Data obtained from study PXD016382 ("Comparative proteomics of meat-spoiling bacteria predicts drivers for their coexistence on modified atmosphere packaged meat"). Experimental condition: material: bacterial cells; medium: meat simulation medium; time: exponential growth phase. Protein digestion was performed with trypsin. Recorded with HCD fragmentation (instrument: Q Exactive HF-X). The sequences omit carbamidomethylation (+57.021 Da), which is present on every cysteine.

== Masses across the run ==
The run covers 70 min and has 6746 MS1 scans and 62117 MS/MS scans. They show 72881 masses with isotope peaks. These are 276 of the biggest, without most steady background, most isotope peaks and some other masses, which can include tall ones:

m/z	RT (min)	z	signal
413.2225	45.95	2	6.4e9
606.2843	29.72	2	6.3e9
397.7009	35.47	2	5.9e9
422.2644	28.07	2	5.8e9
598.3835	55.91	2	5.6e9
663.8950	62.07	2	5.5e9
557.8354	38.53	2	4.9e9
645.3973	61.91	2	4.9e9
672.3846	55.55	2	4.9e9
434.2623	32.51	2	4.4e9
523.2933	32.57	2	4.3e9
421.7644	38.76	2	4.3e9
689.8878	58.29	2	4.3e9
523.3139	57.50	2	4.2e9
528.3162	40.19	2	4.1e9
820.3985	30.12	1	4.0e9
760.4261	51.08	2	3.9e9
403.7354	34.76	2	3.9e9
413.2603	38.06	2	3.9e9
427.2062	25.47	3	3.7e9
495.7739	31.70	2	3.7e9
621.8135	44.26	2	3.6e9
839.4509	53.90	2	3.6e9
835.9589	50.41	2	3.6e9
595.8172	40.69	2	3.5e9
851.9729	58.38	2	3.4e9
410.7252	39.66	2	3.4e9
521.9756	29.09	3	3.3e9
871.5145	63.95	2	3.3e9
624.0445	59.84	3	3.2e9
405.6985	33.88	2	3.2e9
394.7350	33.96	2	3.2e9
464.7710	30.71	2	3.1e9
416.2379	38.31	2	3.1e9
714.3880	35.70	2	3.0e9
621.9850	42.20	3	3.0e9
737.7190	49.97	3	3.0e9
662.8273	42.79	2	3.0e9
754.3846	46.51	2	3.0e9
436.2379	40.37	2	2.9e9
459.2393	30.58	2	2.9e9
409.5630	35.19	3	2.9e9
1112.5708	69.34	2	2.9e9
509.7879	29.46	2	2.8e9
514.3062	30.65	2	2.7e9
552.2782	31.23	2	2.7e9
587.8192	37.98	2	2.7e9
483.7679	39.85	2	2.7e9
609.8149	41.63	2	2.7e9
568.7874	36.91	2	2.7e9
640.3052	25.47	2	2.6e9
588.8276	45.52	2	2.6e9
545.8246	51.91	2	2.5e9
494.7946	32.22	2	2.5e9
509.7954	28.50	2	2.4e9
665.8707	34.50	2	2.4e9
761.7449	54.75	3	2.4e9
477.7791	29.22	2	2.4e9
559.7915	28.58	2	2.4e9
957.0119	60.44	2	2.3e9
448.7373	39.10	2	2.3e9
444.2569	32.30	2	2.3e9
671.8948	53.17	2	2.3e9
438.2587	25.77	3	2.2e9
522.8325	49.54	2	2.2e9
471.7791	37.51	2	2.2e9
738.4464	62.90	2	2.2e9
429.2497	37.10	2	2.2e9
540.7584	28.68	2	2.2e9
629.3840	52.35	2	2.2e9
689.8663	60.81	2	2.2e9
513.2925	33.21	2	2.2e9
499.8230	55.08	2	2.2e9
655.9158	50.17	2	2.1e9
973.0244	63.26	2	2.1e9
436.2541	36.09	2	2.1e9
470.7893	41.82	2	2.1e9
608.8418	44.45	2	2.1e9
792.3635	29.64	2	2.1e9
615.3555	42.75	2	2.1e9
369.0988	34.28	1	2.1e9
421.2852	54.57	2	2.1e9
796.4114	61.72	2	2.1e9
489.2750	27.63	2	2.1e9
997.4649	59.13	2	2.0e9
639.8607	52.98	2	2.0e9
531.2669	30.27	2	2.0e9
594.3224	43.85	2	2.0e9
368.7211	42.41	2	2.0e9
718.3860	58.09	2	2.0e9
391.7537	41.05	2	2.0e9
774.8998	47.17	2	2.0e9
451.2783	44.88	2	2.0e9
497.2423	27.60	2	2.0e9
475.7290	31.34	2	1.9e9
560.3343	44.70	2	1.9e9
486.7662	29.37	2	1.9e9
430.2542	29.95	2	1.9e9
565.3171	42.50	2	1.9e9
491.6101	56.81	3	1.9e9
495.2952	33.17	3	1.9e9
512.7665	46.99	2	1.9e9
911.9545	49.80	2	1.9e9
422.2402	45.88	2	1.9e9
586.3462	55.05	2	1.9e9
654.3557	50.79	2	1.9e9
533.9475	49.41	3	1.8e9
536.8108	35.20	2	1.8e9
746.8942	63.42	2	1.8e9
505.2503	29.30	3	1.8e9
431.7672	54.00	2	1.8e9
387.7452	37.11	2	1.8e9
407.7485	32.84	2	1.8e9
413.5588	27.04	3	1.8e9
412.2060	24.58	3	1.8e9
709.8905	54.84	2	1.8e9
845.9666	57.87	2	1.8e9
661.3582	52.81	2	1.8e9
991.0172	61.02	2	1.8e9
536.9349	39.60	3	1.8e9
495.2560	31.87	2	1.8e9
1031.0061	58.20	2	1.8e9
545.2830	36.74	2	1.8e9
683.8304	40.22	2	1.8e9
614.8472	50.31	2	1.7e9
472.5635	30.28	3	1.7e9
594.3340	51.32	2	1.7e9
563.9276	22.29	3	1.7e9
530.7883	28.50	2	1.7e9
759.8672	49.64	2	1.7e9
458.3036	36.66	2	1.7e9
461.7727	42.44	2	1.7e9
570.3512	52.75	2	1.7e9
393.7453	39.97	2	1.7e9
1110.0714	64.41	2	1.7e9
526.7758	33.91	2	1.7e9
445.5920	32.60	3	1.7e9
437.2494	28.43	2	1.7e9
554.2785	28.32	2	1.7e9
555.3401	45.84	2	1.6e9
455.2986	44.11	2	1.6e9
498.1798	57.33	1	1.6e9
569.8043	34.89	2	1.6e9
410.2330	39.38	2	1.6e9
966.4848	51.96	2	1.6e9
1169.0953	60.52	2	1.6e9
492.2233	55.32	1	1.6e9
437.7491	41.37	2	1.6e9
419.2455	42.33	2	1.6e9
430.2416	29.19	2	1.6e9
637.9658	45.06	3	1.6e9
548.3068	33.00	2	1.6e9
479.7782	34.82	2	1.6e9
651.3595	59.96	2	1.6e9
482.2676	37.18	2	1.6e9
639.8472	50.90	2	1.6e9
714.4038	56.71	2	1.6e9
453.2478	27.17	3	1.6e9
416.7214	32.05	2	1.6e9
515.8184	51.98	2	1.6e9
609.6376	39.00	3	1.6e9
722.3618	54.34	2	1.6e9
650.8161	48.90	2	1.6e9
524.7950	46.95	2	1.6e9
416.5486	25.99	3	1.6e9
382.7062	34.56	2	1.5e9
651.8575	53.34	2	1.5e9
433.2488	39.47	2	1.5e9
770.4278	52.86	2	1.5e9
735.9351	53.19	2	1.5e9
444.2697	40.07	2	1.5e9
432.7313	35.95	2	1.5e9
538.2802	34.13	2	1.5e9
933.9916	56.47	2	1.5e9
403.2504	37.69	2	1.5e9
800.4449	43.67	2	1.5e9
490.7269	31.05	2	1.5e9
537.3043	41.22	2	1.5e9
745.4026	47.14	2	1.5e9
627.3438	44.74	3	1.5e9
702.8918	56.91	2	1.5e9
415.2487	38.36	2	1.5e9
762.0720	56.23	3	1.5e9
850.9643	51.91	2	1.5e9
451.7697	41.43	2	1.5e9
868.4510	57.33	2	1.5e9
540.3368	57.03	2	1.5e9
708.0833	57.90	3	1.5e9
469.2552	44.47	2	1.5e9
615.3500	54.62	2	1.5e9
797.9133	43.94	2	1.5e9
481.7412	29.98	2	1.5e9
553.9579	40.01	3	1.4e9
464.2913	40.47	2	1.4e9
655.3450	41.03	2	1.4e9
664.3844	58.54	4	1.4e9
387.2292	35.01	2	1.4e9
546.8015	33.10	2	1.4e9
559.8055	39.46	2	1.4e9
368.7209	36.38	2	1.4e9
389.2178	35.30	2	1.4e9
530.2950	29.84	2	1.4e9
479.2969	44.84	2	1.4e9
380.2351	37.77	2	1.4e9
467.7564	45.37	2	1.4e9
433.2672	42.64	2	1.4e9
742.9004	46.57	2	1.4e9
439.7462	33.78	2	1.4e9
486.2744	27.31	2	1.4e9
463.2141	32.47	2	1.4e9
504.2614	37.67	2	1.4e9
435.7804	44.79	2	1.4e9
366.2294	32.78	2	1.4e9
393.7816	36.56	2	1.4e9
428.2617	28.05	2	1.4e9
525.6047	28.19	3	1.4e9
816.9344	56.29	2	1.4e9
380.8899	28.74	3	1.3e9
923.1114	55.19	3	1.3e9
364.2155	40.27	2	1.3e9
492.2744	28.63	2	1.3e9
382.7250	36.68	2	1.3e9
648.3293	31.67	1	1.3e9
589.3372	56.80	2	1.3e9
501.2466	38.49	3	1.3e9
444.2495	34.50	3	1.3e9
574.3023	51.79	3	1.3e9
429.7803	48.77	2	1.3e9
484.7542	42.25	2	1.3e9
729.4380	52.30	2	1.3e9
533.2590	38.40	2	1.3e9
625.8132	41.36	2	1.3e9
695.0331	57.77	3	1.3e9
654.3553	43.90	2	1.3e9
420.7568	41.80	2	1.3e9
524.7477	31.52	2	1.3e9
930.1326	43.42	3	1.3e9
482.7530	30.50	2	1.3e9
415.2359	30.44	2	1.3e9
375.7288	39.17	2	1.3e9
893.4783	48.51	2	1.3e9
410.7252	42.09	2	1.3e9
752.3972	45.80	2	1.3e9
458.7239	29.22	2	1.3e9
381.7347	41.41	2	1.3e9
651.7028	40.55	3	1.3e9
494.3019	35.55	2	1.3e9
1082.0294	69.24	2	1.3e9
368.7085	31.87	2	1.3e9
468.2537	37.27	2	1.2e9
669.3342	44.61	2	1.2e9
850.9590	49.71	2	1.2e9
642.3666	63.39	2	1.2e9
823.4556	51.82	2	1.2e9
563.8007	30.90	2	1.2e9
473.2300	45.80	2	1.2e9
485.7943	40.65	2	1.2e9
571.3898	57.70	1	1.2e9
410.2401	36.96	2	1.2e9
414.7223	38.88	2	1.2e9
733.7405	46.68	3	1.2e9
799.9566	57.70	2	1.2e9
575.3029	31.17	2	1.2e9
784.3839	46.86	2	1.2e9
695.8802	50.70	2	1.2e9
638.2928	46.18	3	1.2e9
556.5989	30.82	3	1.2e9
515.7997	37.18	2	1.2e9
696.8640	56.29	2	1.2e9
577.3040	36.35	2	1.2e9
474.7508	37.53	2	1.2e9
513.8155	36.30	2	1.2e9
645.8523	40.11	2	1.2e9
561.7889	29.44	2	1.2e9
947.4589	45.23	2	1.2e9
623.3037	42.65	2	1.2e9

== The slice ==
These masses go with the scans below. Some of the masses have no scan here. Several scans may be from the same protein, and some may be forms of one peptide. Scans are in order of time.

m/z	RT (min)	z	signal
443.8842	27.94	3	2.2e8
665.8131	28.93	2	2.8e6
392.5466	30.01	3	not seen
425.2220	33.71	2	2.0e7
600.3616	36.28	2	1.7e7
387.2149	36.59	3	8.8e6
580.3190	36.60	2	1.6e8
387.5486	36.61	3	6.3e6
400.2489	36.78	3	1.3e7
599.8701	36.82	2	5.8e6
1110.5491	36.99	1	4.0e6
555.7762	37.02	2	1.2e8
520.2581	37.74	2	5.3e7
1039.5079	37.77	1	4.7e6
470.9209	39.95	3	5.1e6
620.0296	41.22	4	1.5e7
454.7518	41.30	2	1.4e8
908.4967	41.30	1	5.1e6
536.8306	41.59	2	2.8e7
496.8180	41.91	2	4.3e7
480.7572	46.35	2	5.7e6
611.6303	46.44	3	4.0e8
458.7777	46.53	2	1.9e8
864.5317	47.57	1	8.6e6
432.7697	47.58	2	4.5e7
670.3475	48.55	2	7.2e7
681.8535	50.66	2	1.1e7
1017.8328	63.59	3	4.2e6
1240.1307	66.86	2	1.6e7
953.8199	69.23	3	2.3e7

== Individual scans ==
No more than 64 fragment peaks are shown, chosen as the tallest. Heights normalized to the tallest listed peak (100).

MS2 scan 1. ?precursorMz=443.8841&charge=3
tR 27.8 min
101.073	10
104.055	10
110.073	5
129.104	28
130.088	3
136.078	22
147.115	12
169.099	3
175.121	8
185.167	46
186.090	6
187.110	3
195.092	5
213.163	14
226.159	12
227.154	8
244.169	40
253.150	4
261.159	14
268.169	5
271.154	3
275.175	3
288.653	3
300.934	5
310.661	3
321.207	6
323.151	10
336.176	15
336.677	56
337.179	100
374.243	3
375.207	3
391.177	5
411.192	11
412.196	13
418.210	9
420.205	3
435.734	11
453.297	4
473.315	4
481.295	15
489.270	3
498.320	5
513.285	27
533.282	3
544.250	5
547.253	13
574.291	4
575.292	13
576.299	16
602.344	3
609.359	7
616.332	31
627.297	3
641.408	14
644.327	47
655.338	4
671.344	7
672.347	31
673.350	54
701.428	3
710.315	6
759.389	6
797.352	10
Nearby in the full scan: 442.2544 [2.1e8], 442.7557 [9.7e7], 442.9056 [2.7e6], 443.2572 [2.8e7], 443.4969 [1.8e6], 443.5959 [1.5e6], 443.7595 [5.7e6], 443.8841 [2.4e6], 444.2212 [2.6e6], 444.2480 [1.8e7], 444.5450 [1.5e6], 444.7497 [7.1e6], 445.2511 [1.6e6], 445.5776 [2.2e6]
Likeliest peptide: GHQPLSYENER
Confidence in the match: high
From: asparagine synthase (glutamine-hydrolyzing) (asnB, A0AAW8RFJ6)
Annotation: 175.12 y1; 418.21 y3; 547.25 y4; 710.32 y5; 797.35 y6; 195.09 b2; 323.15 b3; 420.21 b4; 533.28 b5; 310.66 b6²⁺; 101.07 imm. Q; 110.07 imm. H; 136.08 imm. Y

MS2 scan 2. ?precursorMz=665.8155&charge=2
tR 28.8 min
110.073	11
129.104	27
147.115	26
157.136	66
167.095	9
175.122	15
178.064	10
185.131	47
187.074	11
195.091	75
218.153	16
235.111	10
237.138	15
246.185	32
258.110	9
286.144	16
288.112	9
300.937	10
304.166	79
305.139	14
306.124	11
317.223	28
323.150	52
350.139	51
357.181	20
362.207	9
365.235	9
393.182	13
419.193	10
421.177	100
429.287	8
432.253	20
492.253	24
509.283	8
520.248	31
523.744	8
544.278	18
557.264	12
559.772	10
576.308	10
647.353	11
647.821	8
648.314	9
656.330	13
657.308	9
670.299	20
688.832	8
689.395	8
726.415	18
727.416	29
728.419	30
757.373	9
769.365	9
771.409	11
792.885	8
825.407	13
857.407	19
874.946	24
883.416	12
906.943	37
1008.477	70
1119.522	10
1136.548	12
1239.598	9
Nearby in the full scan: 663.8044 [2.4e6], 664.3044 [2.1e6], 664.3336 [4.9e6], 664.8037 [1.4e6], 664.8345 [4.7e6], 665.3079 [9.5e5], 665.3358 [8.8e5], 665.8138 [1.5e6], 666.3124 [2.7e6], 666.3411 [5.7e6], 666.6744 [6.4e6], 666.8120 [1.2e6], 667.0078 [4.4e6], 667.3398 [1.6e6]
Compared with scan 1, this peptide measures about 0.99 Da heavier. Recurring here: that scan's b2, b3 and y1. Moved by the same mass: that scan's y3 to 419.19.
Likeliest peptide: GHQPLSYEN(deam)ER
Confidence in the match: very high
From: asparagine synthase (glutamine-hydrolyzing) (asnB, A0AAW8RFJ6)
Annotation: 175.12 y1; 304.17 y2; 419.19 y3; 1008.48 y8; 1136.55 y9; 195.09 b2; 323.15 b3; 559.77 y9-H2O²⁺; 305.14 b3-H2O; 306.12 b3-NH3; 167.10 a2; 110.07 imm. H

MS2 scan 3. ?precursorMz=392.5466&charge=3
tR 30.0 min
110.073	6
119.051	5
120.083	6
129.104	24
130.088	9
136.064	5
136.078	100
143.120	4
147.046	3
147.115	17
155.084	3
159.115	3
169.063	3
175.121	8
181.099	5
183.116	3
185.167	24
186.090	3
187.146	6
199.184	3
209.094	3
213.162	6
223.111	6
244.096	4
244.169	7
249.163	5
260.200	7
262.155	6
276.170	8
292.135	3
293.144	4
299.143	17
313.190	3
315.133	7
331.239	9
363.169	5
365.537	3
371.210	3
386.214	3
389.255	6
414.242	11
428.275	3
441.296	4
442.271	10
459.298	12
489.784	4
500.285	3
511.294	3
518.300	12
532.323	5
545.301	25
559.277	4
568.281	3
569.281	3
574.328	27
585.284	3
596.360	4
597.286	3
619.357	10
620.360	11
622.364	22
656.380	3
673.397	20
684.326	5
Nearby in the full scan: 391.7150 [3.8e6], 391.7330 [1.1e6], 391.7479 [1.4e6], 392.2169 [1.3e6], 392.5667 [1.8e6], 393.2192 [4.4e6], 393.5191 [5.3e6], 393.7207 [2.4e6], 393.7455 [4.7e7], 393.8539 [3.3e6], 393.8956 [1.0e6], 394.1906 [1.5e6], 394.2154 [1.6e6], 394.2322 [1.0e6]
Likeliest peptide: KLDGPM(ox)EITR
Confidence in the match: high
From: asparagine synthase (glutamine-hydrolyzing) (asnB, A0AAW8RFJ6)
Annotation: 175.12 y1; 276.17 y2; 389.26 y3; 518.30 y4; 414.24 b4; 511.29 b5; 500.29 y4-H2O

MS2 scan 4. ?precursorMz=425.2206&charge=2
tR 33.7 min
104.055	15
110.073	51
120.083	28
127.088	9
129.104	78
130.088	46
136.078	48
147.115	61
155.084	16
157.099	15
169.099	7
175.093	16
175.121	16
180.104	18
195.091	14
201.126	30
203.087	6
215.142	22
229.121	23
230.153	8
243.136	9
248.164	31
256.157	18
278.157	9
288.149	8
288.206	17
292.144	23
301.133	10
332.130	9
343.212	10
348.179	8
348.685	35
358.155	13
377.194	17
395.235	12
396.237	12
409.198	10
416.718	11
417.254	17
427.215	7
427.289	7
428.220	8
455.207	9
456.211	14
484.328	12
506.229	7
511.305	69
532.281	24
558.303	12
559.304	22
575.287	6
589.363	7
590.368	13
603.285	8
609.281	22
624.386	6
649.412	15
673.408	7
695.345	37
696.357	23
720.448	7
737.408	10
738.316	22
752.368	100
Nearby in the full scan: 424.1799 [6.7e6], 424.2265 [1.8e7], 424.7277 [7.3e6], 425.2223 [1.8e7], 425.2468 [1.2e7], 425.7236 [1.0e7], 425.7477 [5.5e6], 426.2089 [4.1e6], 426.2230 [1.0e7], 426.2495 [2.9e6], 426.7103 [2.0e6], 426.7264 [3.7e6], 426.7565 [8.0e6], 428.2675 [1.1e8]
Likeliest peptide: PGHYFTK
Confidence in the match: very high
From: asparagine synthase (glutamine-hydrolyzing) (asnB, A0AAW8RFJ6)
Annotation: 147.12 y1; 248.16 y2; 395.24 y3; 558.30 y4; 695.35 y5; 348.18 y5²⁺; 752.37 y6; 155.08 b2; 292.14 b3; 455.21 b4; 129.10 y1-H2O; 130.09 y1-NH3; 230.15 y2-H2O; 127.09 a2; 427.22 a4; 358.16 int. GHY; 110.07 imm. H; 120.08 imm. F; 136.08 imm. Y

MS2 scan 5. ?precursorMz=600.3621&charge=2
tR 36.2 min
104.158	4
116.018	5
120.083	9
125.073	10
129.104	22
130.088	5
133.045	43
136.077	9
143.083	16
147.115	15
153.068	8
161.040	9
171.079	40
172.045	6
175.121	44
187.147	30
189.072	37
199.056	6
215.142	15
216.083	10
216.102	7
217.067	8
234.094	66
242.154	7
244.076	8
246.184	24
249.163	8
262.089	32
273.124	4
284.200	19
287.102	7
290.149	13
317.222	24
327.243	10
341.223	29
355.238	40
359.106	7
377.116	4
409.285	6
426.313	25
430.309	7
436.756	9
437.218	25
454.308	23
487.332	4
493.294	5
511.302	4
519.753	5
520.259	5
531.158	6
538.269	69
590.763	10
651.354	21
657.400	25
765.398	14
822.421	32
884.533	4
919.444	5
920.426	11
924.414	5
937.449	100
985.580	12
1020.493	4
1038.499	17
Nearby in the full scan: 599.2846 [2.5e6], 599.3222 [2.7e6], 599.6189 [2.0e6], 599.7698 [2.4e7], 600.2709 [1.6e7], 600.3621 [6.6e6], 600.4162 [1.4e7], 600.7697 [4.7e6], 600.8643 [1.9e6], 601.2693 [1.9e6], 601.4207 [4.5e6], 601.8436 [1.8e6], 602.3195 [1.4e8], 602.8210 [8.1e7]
Likeliest peptide: TLTNLPN(deam)GLKK
Confidence in the match: low
From: asparagine synthase (glutamine-hydrolyzing) (asnB, A0AAW8RFJ6), if the peptide is right
Annotation: 147.12 y1; 657.40 y6; 884.53 y8; 985.58 y9; 493.29 y9²⁺; 215.14 b2; 129.10 y1-H2O; 130.09 y1-NH3; 187.15 a2

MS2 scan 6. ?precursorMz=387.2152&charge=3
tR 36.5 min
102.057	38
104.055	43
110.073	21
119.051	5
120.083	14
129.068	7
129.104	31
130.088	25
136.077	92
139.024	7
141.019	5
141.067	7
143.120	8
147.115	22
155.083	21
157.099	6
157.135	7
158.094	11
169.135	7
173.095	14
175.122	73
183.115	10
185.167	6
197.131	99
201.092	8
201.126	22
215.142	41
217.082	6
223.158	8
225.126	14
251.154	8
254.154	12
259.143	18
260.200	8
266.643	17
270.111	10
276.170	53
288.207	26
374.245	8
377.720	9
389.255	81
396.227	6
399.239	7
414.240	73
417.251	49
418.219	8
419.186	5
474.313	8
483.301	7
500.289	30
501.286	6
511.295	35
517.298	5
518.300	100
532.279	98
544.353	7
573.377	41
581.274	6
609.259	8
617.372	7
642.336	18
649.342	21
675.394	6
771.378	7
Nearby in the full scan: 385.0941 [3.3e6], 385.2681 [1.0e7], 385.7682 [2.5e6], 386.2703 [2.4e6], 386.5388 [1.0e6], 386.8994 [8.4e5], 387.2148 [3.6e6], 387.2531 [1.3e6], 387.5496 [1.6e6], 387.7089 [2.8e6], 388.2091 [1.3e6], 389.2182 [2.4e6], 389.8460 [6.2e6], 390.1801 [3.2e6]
Against scan 3, this peptide measures about 15.99 Da lighter. The peaks in common include scan 3's b4, b5, y1, y2, y3 and y4.
Likeliest peptide: KLDGPMEITR
Confidence in the match: very high
From: asparagine synthase (glutamine-hydrolyzing) (asnB, A0AAW8RFJ6)
Annotation: 175.12 y1; 276.17 y2; 389.26 y3; 518.30 y4; 649.34 y5; 414.24 b4; 511.30 b5; 642.34 b6; 771.38 b7; 158.09 y1-NH3; 259.14 y2-NH3; 500.29 y4-H2O; 396.23 b4-H2O; 483.30 a5; 270.11 int. DGP; 102.06 imm. E; 104.06 imm. M

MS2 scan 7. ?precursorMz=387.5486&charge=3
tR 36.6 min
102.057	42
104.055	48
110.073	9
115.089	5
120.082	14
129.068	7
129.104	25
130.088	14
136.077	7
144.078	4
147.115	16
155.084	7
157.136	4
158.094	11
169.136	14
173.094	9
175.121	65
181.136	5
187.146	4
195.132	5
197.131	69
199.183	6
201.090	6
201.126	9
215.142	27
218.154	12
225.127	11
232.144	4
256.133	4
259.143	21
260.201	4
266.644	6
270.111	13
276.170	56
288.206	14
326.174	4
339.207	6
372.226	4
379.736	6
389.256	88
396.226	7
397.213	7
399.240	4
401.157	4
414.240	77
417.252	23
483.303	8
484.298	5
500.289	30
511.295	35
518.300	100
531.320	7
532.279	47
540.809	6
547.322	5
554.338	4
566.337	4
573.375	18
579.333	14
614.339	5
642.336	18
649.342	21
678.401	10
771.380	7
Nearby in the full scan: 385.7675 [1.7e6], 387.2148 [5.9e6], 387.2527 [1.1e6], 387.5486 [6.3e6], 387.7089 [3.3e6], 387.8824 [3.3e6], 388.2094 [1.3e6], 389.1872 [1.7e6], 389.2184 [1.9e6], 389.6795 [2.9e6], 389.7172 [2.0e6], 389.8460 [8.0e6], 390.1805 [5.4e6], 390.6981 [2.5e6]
Likeliest peptide: KLDGPMEITR with an M+1 precursor
Confidence in the match: very high
From: asparagine synthase (glutamine-hydrolyzing) (asnB, A0AAW8RFJ6)
Annotation: 175.12 y1; 276.17 y2; 389.26 y3; 195.13 y3²⁺; 518.30 y4; 649.34 y5; 414.24 b4; 511.30 b5; 642.34 b6; 771.38 b7; 158.09 y1-NH3; 259.14 y2-NH3; 372.23 y3-NH3; 500.29 y4-H2O; 339.21 b3-H2O; 396.23 b4-H2O; 397.21 b4-NH3; 614.34 a6; 155.08 int. GP; 187.15 int. IT-CO; 197.13 int. IT-H2O; 215.14 int. IT; 270.11 int. DGP; 401.16 int. DGPM; 102.06 imm. E; 104.06 imm. M

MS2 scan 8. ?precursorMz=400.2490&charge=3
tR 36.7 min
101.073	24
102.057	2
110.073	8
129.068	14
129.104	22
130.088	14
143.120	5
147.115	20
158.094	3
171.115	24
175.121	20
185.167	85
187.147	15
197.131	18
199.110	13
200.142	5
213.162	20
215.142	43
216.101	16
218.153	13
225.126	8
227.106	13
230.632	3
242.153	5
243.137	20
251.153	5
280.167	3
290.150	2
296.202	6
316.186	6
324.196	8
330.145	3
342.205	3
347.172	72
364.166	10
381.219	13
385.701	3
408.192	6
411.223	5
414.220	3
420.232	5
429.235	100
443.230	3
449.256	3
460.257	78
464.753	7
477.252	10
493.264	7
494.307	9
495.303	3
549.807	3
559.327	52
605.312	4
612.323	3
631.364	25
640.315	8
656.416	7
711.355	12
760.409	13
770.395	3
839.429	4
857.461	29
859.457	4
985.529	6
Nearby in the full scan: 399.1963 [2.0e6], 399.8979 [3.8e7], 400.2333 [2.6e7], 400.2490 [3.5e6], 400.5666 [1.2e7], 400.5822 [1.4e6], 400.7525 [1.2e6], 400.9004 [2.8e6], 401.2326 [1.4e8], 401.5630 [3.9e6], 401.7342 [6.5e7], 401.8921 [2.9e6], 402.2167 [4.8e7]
Likeliest peptide: TLTNLPNGLKK
Confidence in the match: high
From: asparagine synthase (glutamine-hydrolyzing) (asnB, A0AAW8RFJ6)
Annotation: 147.12 y1; 656.42 y6; 215.14 b2; 316.19 b3; 130.09 y1-NH3; 197.13 b2-H2O; 187.15 a2

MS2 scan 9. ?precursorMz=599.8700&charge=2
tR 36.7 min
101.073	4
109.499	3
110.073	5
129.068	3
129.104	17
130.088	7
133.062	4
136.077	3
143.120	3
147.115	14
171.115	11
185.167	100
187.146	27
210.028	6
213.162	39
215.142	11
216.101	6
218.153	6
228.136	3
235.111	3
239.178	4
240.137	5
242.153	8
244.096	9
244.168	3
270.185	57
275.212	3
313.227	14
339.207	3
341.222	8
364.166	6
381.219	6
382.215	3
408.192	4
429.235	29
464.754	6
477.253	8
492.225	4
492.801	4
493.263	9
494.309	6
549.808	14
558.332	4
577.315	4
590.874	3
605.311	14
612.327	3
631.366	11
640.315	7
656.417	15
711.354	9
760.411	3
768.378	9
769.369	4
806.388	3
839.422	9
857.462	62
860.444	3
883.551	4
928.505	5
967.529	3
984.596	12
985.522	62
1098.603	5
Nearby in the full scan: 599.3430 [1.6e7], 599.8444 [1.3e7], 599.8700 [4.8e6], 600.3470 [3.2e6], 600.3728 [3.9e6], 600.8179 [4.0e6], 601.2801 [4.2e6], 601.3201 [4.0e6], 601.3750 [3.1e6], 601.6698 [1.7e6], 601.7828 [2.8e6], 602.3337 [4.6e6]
The same neutral mass as scan 8, at another charge and at about the same time. Recurring here: scan 8's b2, y1 and y6.
Likeliest peptide: TLTNLPNGLKK
Confidence in the match: high
From: asparagine synthase (glutamine-hydrolyzing) (asnB, A0AAW8RFJ6)
Annotation: 147.12 y1; 275.21 y2; 656.42 y6; 883.55 y8; 984.60 y9; 492.80 y9²⁺; 215.14 b2; 129.10 y1-H2O; 130.09 y1-NH3; 187.15 a2
Likely co-fragmented peptide: VLGAPEHLYAK (2+, m/z 599.34): 213.16 b2; 218.15 y2; 270.19 b3; 341.22 b4; 381.22 y3; 631.37 y5; 760.41 y6; 857.46 y7; 928.51 y8; 985.52 y9; 1098.60 y10

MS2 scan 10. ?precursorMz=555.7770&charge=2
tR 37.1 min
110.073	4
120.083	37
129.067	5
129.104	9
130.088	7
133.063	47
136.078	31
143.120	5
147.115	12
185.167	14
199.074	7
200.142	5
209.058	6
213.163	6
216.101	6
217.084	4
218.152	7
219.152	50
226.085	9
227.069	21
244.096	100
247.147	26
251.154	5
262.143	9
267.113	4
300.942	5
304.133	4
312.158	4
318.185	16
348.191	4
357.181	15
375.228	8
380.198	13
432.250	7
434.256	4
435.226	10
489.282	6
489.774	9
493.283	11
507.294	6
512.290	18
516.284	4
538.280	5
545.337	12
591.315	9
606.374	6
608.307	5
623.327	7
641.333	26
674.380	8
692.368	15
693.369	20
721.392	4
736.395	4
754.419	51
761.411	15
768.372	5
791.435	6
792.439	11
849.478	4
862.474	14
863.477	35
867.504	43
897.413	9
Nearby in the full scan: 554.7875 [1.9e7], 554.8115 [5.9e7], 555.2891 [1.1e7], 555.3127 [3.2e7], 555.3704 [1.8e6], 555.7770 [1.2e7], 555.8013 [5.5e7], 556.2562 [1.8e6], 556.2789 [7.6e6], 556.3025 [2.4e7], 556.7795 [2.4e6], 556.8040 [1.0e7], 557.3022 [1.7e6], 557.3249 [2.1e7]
Likeliest peptide: EGYSEIDVAK
Confidence in the match: high
From: asparagine synthase (glutamine-hydrolyzing) (asnB, A0AAW8RFJ6)
Annotation: 147.12 y1; 218.15 y2; 432.25 y4; 545.34 y5; 674.38 y6; 761.41 y7; 129.10 y1-H2O; 130.09 y1-NH3; 200.14 y2-H2O; 136.08 imm. Y
Likely co-fragmented peptide: DQIIEHLDK (2+, m/z 555.80): 244.10 b2; 262.14 y2; 357.18 b3; 375.23 y3; 512.29 y4; 641.33 y5; 754.42 y6; 867.50 y7

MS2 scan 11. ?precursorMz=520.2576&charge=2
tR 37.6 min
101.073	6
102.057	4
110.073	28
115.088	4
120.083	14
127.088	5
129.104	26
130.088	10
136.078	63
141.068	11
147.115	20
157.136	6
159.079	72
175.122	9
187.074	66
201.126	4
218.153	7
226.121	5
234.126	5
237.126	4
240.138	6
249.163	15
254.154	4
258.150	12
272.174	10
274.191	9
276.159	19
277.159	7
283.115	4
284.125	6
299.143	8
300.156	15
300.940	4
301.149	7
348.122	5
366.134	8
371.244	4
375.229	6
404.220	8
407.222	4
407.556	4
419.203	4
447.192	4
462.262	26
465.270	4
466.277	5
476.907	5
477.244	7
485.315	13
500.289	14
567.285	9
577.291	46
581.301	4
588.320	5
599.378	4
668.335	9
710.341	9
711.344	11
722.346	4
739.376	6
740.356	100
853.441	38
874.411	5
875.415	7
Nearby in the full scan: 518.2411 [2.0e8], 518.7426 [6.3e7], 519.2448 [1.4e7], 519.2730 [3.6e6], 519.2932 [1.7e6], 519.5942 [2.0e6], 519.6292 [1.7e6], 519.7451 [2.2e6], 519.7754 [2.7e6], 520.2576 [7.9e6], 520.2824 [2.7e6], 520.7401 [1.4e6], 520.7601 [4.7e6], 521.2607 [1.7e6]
Likeliest peptide: DALYDSVEK
Confidence in the match: very high
From: asparagine synthase (glutamine-hydrolyzing) (asnB, A0AAW8RFJ6)
Annotation: 147.12 y1; 276.16 y2; 375.23 y3; 462.26 y4; 577.29 y5; 740.36 y6; 853.44 y7; 187.07 b2; 300.16 b3; 129.10 y1-H2O; 130.09 y1-NH3; 258.15 y2-H2O; 722.35 y6-H2O; 159.08 a2; 249.16 int. LY-CO; 277.16 int. LY; 348.12 int. YDS-H2O; 366.13 int. YDS; 102.06 imm. E; 136.08 imm. Y

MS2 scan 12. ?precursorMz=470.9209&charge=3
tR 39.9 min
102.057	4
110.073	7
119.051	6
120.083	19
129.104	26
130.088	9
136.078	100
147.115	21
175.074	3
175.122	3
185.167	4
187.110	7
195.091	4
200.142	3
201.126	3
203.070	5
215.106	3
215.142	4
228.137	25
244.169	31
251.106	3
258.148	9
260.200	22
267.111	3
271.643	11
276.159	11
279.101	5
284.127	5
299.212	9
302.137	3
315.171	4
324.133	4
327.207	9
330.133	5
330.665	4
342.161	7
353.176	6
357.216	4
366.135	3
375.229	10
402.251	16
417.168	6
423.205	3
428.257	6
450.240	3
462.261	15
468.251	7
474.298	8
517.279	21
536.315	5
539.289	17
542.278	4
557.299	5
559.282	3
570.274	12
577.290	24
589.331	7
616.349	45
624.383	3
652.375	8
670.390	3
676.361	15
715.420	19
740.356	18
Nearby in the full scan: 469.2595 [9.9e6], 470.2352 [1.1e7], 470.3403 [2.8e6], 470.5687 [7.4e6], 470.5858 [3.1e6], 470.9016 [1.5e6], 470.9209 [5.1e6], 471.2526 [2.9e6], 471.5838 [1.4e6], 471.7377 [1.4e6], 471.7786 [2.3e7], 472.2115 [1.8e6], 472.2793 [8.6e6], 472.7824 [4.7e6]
Likeliest peptide: EIKDALYDSVEK with an M+1 precursor
Confidence in the match: very high
From: asparagine synthase (glutamine-hydrolyzing) (asnB, A0AAW8RFJ6)
Annotation: 147.12 y1; 276.16 y2; 375.23 y3; 462.26 y4; 577.29 y5; 740.36 y6; 557.30 b5; 670.39 b6; 129.10 y1-H2O; 130.09 y1-NH3; 258.15 y2-H2O; 357.22 y3-H2O; 559.28 y5-H2O; 468.25 b4-H2O; 539.29 b5-H2O; 652.38 b6-H2O; 102.06 a1; 215.14 a2; 284.13 int. DSV-H2O; 302.14 int. DSV; 315.17 int. KDA; 366.14 int. YDS; 428.26 int. IKDA; 136.08 imm. Y

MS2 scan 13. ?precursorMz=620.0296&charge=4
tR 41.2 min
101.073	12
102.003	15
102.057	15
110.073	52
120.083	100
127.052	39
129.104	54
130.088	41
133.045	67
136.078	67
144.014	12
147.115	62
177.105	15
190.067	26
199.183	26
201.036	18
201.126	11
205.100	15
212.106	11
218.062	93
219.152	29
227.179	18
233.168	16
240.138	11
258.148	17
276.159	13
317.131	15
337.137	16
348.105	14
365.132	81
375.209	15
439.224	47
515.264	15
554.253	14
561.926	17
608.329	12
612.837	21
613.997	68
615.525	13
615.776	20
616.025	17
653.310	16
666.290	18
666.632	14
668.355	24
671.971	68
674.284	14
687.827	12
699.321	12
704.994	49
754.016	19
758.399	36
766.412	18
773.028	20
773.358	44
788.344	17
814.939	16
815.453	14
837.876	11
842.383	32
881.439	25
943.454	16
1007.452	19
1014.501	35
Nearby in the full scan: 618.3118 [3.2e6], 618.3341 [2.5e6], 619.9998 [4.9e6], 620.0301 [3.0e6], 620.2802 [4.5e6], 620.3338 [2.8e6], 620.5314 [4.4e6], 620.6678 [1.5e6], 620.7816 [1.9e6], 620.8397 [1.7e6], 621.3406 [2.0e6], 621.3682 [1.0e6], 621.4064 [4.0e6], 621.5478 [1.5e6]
Likeliest peptide: CGFVGCIHGDNQNHDLVDYEK
Confidence in the match: very high
From: asparagine synthase (glutamine-hydrolyzing) (asnB, A0AAW8RFJ6)
Annotation: 147.12 y1; 276.16 y2; 439.22 y3; 554.25 y4; 766.41 y6; 881.44 y7; 687.83 y11²⁺; 842.38 y14²⁺; 561.93 y14³⁺; 1007.45 y17²⁺; 671.97 y17³⁺; 704.99 y18³⁺; 754.02 y19³⁺; 773.03 y20³⁺; 218.06 b2; 365.13 b3; 129.10 y1-H2O; 130.09 y1-NH3; 258.15 y2-H2O; 133.05 a1; 190.07 a2; 337.14 a3; 615.53 p-H2O⁴⁺; 615.78 p-NH3⁴⁺; 177.11 int. GF-CO; 205.10 int. GF; 317.13 int. VGC; 101.07 imm. Q; 102.06 imm. E; 110.07 imm. H; 120.08 imm. F; 136.08 imm. Y; 616.03 p-NH3⁴⁺ isotope
Likely co-fragmented peptide: IIAGIEEPDAGR (2+, m/z 620.84): 227.18 b2; 515.26 y5; 773.36 y7; 943.45 y9; 1014.50 y10

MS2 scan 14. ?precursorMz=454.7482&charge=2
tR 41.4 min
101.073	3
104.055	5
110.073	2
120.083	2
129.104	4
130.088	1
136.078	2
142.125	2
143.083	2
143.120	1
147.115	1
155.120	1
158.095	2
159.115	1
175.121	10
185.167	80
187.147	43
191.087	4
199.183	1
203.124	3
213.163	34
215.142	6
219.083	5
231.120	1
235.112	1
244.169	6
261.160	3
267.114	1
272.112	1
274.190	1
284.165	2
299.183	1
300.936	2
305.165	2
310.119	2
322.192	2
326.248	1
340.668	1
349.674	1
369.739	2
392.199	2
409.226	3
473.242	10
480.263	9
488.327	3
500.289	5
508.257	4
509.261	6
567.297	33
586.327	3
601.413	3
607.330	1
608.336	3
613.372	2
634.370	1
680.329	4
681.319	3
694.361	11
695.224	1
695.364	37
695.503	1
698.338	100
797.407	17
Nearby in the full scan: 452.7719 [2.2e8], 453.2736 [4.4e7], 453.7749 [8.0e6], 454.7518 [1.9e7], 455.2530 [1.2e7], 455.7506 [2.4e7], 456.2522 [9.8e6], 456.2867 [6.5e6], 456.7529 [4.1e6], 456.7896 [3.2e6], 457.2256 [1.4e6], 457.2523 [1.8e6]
Likeliest peptide: TISVGFER
Confidence in the match: high
From: asparagine synthase (glutamine-hydrolyzing) (asnB, A0AAW8RFJ6)
Annotation: 175.12 y1; 508.26 y4; 607.33 y5; 694.36 y6; 215.14 b2; 158.10 y1-NH3; 284.17 b3-H2O; 187.15 a2; 120.08 imm. F

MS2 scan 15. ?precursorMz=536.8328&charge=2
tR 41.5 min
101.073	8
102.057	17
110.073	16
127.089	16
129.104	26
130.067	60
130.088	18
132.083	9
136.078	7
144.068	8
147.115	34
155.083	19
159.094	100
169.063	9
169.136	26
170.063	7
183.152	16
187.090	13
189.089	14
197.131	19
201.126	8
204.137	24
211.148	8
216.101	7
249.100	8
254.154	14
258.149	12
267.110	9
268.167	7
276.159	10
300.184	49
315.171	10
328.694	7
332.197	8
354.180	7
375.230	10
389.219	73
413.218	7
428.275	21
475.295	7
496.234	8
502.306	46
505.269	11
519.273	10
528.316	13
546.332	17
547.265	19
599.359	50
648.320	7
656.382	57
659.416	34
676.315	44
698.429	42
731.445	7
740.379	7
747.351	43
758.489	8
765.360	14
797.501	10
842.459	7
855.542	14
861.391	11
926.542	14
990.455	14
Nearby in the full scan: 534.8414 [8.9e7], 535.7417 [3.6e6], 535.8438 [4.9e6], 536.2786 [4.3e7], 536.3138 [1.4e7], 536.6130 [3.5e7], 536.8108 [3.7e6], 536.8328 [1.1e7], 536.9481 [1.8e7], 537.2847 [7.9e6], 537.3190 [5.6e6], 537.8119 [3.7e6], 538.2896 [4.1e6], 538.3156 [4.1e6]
Likeliest peptide: RLSIIDVEK
Confidence in the match: high
From: asparagine synthase (glutamine-hydrolyzing) (asnB, A0AAW8RFJ6)
Annotation: 147.12 y1; 276.16 y2; 375.23 y3; 698.43 b6; 797.50 b7; 926.54 b8; 129.10 y1-H2O; 130.09 y1-NH3; 258.15 y2-H2O; 528.32 p-NH3²⁺; 102.06 imm. E

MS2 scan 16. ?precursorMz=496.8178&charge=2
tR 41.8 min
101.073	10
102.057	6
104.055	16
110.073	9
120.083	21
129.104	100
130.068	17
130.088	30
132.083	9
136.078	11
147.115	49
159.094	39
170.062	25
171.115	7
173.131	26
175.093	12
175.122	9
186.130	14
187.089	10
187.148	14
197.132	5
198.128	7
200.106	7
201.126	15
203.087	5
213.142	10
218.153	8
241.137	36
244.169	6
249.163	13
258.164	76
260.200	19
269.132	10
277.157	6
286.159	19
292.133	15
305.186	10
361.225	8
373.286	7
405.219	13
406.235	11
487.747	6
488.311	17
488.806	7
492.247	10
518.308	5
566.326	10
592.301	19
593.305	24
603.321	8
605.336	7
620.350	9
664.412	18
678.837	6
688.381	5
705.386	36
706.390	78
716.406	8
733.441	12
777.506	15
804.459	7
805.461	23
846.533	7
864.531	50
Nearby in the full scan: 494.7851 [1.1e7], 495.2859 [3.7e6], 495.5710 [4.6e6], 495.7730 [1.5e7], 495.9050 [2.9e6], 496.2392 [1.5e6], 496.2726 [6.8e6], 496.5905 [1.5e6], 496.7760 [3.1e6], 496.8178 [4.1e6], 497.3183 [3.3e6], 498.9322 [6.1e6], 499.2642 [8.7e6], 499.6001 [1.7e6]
Likeliest peptide: KSIYQILK
Confidence in the match: very high
From: asparagine synthase (glutamine-hydrolyzing) (asnB, A0AAW8RFJ6)
Annotation: 147.12 y1; 260.20 y2; 373.29 y3; 664.41 y5; 864.53 y7; 620.35 b5; 733.44 b6; 129.10 y1-H2O; 130.09 y1-NH3; 198.13 b2-H2O; 603.32 b5-NH3; 716.41 b6-NH3; 101.07 imm. Q; 136.08 imm. Y

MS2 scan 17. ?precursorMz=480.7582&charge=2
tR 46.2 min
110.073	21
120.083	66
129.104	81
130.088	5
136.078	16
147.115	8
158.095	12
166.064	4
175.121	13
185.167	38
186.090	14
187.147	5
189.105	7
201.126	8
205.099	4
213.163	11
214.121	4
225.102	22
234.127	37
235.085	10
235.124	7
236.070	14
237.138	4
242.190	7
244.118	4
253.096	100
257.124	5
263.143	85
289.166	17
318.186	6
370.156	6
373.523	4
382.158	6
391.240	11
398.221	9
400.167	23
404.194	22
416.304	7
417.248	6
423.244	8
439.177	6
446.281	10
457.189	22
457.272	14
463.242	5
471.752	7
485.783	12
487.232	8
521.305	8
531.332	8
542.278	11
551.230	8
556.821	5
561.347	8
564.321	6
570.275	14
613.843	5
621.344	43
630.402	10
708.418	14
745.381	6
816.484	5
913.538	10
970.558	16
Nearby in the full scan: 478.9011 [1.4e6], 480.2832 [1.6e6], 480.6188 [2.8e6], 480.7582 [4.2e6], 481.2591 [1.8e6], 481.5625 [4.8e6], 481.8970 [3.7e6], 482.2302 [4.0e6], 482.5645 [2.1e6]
Likeliest peptide: DHFGIKPF
Confidence in the match: very high
From: asparagine synthase (glutamine-hydrolyzing) (asnB, A0AAW8RFJ6)
Annotation: 263.14 y2; 391.24 y3; 561.35 y5; 708.42 y6; 423.24 y7²⁺; 253.10 b2; 400.17 b3; 457.19 b4; 570.28 b5; 398.22 b7²⁺; 235.09 b2-H2O; 382.16 b3-H2O; 439.18 b4-H2O; 225.10 a2; 542.28 a5; 471.75 p-H2O²⁺; 205.10 int. FG; 242.19 int. IK; 318.19 int. FGI; 446.28 int. FGIK; 110.07 imm. H; 120.08 imm. F

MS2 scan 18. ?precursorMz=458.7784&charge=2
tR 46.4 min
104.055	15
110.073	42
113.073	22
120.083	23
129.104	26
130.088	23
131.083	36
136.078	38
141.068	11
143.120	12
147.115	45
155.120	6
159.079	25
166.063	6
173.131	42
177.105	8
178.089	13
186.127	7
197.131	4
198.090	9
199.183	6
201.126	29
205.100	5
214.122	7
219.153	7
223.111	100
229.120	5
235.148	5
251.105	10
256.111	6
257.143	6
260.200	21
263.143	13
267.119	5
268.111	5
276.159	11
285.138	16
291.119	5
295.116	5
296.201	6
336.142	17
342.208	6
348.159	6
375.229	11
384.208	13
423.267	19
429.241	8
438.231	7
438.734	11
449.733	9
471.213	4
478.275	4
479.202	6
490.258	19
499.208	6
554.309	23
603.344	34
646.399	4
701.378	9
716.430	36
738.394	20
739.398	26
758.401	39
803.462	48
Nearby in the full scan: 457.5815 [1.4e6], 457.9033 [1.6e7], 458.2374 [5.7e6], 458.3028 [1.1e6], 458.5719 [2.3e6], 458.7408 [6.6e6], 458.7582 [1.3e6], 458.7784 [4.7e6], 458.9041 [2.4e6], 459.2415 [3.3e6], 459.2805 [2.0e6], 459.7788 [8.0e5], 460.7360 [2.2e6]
Against scan 15, this peptide measures about 156.11 Da lighter. Recurring here: scan 15's y1, y2 and y3.
Likeliest peptide: LSIIDVEK
Confidence in the match: very high
From: asparagine synthase (glutamine-hydrolyzing) (asnB, A0AAW8RFJ6)
Annotation: 147.12 y1; 276.16 y2; 375.23 y3; 490.26 y4; 603.34 y5; 716.43 y6; 803.46 y7; 201.13 b2; 129.10 y1-H2O; 130.09 y1-NH3; 296.20 b3-H2O; 173.13 a2; 342.21 int. IID; 429.24 int. SIID

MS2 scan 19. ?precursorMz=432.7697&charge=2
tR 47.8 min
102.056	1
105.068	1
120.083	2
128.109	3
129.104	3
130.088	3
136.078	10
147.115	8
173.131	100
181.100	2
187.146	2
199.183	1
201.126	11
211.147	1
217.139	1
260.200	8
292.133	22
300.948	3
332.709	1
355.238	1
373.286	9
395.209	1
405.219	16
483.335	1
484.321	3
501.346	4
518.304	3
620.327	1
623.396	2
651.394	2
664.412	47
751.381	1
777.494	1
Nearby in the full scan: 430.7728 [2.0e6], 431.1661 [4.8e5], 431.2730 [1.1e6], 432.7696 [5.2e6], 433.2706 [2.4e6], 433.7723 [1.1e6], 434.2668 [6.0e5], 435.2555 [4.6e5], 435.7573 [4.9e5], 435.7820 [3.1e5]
Relative to scan 16, the neutral mass is about 128.10 Da lighter. Shared peaks include that scan's y1, y2, y3 and y5.
Likeliest peptide: SIYQILK
Confidence in the match: very high
From: asparagine synthase (glutamine-hydrolyzing) (asnB, A0AAW8RFJ6)
Annotation: 147.12 y1; 260.20 y2; 373.29 y3; 501.35 y4; 664.41 y5; 332.71 y5²⁺; 777.49 y6; 201.13 b2; 129.10 y1-H2O; 130.09 y1-NH3; 483.34 y4-H2O; 484.32 y4-NH3; 173.13 a2; 292.13 int. YQ; 355.24 int. QIL; 405.22 int. IYQ; 518.30 int. IYQI; 136.08 imm. Y

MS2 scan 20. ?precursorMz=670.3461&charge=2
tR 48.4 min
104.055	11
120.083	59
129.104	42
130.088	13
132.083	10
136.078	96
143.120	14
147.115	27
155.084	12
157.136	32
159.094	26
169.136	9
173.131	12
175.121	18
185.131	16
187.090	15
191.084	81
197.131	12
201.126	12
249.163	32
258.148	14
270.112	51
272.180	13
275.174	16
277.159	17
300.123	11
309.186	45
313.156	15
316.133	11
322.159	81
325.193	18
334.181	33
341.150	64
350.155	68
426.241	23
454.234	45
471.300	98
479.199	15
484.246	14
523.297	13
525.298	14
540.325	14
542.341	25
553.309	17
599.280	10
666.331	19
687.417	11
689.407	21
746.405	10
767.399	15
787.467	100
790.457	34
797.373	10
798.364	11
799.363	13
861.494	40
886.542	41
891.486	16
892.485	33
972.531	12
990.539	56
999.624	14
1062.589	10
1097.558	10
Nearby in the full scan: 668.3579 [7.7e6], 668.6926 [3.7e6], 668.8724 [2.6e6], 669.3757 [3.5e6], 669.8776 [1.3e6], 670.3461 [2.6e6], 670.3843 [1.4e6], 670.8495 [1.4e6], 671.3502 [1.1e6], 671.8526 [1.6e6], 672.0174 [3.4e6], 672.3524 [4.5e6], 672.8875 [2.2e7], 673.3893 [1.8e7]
Likeliest peptide: YWEATFAPVQK
Confidence in the match: very high
From: asparagine synthase (glutamine-hydrolyzing) (asnB, A0AAW8RFJ6)
Annotation: 147.12 y1; 275.17 y2; 471.30 y4; 542.34 y5; 689.41 y6; 790.46 y7; 861.49 y8; 990.54 y9; 350.16 b2; 479.20 b3; 798.36 b6; 129.10 y1-H2O; 130.09 y1-NH3; 258.15 y2-NH3; 972.53 y9-H2O; 322.16 a2; 325.19 int. PVQ; 120.08 imm. F; 136.08 imm. Y; 159.09 imm. W

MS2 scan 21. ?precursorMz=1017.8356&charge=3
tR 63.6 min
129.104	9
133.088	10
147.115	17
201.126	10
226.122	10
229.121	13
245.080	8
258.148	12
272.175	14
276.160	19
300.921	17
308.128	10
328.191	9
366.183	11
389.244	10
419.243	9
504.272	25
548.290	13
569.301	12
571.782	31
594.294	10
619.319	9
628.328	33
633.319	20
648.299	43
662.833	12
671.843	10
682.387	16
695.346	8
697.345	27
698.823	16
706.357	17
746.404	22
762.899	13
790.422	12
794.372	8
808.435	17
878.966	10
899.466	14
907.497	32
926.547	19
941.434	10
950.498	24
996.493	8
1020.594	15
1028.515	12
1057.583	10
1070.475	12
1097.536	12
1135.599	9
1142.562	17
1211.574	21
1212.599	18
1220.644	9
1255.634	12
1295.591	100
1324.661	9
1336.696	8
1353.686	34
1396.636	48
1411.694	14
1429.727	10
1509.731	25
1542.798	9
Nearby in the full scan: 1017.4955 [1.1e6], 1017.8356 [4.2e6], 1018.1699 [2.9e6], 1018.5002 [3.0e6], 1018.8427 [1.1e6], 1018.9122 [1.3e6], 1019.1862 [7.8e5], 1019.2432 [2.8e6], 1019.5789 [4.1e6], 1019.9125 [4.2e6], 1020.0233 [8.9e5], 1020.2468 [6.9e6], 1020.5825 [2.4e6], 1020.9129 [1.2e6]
Likeliest peptide: ETADRLNVENISSIITPQEFMDEFPR
Confidence in the match: high
From: asparagine synthase (glutamine-hydrolyzing) (asnB, A0AAW8RFJ6)
Annotation: 272.18 y2; 419.24 y3; 548.29 y4; 941.43 y7; 1070.48 y8; 1295.59 y10; 648.30 y10²⁺; 1396.64 y11; 698.82 y11²⁺; 1509.73 y12; 899.47 b8; 1028.52 b9; 1142.56 b10; 571.78 b10²⁺; 1255.63 b11; 628.33 b11²⁺; 671.84 b12²⁺; 1542.80 b14; 878.97 b16²⁺; 619.32 b11-H2O²⁺; 1324.66 b12-H2O; 662.83 b12-H2O²⁺; 1411.69 b13-H2O; 706.36 b13-H2O²⁺; 762.90 b14-H2O²⁺; 201.13 int. IS; 226.12 int. PQ; 229.12 int. VE; 245.08 int. DE

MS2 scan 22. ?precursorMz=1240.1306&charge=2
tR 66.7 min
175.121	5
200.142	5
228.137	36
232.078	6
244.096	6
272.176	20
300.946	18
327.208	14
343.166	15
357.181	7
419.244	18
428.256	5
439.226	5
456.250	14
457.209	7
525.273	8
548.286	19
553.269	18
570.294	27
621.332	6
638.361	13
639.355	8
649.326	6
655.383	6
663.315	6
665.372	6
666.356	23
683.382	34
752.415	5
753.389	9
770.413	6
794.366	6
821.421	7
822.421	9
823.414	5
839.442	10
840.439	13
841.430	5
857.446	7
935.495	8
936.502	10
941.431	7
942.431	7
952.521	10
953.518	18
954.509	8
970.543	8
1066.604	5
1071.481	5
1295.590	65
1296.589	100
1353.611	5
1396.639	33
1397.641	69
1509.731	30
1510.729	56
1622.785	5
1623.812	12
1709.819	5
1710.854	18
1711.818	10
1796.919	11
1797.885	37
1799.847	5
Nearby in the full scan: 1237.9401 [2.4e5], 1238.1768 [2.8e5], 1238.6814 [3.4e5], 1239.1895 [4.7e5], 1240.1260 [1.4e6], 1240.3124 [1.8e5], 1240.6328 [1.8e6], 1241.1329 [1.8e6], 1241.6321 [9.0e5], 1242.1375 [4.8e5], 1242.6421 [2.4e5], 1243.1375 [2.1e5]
Compared with scan 21, this peptide measures about 572.24 Da lighter. Recurring here: that scan's y2, y3, y4, y7, y10, y11 and y12. Moved by the same mass: that scan's b11 to 683.38 (b6 here), b14 to 970.54 (b9 here).
Likeliest peptide: LNVENISSIITPQEFMDEFPR
Confidence in the match: very high
From: asparagine synthase (glutamine-hydrolyzing) (asnB, A0AAW8RFJ6)
Annotation: 175.12 y1; 272.18 y2; 419.24 y3; 548.29 y4; 663.32 y5; 794.37 y6; 941.43 y7; 1295.59 y10; 1396.64 y11; 1509.73 y12; 228.14 b2; 327.21 b3; 456.25 b4; 570.29 b5; 683.38 b6; 770.41 b7; 857.45 b8; 970.54 b9; 439.23 b4-NH3; 553.27 b5-NH3; 665.37 b6-H2O; 666.36 b6-NH3; 753.39 b7-NH3; 839.44 b8-H2O; 952.52 b9-H2O; 1066.60 b10-NH3; 200.14 a2; 428.26 a4; 655.38 a6; 244.10 int. EN; 343.17 int. NVE; 357.18 int. ENI; 457.21 int. NVEN; 942.43 y7 isotope; 1296.59 y10 isotope

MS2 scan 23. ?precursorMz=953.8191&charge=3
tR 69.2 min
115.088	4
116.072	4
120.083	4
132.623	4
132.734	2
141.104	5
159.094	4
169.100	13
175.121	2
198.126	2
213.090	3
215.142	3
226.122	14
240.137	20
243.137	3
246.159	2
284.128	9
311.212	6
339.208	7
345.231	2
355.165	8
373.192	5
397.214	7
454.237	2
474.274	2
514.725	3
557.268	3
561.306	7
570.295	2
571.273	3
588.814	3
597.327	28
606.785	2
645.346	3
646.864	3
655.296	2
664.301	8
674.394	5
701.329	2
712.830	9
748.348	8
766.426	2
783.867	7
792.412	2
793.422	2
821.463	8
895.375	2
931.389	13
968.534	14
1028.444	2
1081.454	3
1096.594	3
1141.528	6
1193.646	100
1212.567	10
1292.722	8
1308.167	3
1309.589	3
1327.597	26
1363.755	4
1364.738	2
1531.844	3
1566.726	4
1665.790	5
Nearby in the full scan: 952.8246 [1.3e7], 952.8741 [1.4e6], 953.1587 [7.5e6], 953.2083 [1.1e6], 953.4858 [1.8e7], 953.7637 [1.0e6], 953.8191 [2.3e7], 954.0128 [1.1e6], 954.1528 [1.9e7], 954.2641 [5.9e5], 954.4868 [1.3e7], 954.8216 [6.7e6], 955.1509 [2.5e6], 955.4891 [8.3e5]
Likeliest peptide: FVWHMDDPLADPAAVPQFFLSEVAR with an M+1 precursor
Confidence in the match: very high
From: asparagine synthase (glutamine-hydrolyzing) (asnB, A0AAW8RFJ6)
Annotation: 175.12 y1; 246.16 y2; 345.23 y3; 474.27 y4; 561.31 y5; 674.39 y6; 821.46 y7; 968.53 y8; 1096.59 y9; 1193.65 y10; 597.33 y10²⁺; 1292.72 y11; 646.86 y11²⁺; 1363.76 y12; 1531.84 y14; 766.43 y14²⁺; 570.30 b4; 701.33 b5; 931.39 b7; 1028.44 b8; 514.73 b8²⁺; 1141.53 b9; 571.27 b9²⁺; 1212.57 b10; 606.79 b10²⁺; 1327.60 b11; 664.30 b11²⁺; 712.83 b12²⁺; 748.35 b13²⁺; 1566.73 b14; 783.87 b14²⁺; 1665.79 b15; 588.81 y10-NH3²⁺; 1309.59 b11-H2O; 655.30 b11-H2O²⁺; 141.10 int. PA-CO; 169.10 int. PA; 198.13 int. PQ-CO; 213.09 int. DP; 226.12 int. PQ; 240.14 int. PAA; 284.13 int. ADP; 339.21 int. PAAV; 355.17 int. ADPA; 373.19 int. PQF; 397.21 int. DPLA; 120.08 imm. F; 159.09 imm. W

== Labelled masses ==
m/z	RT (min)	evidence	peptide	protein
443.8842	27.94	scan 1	GHQPLSYENER	asnB
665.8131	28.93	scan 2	GHQPLSYEN(deam)ER	asnB
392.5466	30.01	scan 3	KLDGPM(ox)EITR	asnB
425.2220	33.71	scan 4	PGHYFTK	asnB
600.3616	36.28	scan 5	TLTNLPN(deam)GLKK (only a guess)	asnB, if the peptide is right
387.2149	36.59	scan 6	KLDGPMEITR	asnB
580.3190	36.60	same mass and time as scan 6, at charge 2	KLDGPMEITR	asnB
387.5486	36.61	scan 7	KLDGPMEITR with an M+1 precursor	asnB
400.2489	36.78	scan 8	TLTNLPNGLKK	asnB
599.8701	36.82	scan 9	TLTNLPNGLKK	asnB
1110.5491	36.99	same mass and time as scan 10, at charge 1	EGYSEIDVAK	asnB
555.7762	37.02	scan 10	EGYSEIDVAK	asnB
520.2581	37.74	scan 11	DALYDSVEK	asnB
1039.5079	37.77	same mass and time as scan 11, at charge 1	DALYDSVEK	asnB
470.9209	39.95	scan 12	EIKDALYDSVEK with an M+1 precursor	asnB
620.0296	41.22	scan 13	CGFVGCIHGDNQNHDLVDYEK	asnB
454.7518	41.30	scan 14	TISVGFER	asnB
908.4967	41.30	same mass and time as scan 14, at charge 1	TISVGFER	asnB
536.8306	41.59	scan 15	RLSIIDVEK	asnB
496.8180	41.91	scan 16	KSIYQILK	asnB
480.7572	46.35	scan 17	DHFGIKPF	asnB
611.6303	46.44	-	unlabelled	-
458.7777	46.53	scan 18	LSIIDVEK	asnB
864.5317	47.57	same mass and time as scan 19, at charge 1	SIYQILK	asnB
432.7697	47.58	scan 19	SIYQILK	asnB
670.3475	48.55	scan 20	YWEATFAPVQK	asnB
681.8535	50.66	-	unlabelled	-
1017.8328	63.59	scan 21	ETADRLNVENISSIITPQEFMDEFPR	asnB
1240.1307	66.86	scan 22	LNVENISSIITPQEFMDEFPR	asnB
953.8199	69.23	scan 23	FVWHMDDPLADPAAVPQFFLSEVAR with an M+1 precursor	asnB

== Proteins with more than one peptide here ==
- Scans 1, 2, 3, 4, 6, 7, 8, 9, 10, 11, 12, 13, 14, 15, 16, 17, 18, 19, 20, 21, 22 and 23: 18 peptides of asparagine synthase (glutamine-hydrolyzing) (asnB, A0AAW8RFJ6). These scans cover residues 2-22, 53-72, 143-150, 166-173, 206-233, 241-252, 286-354 and 384-394 of its 625 residues. Scan 5 may belong here too.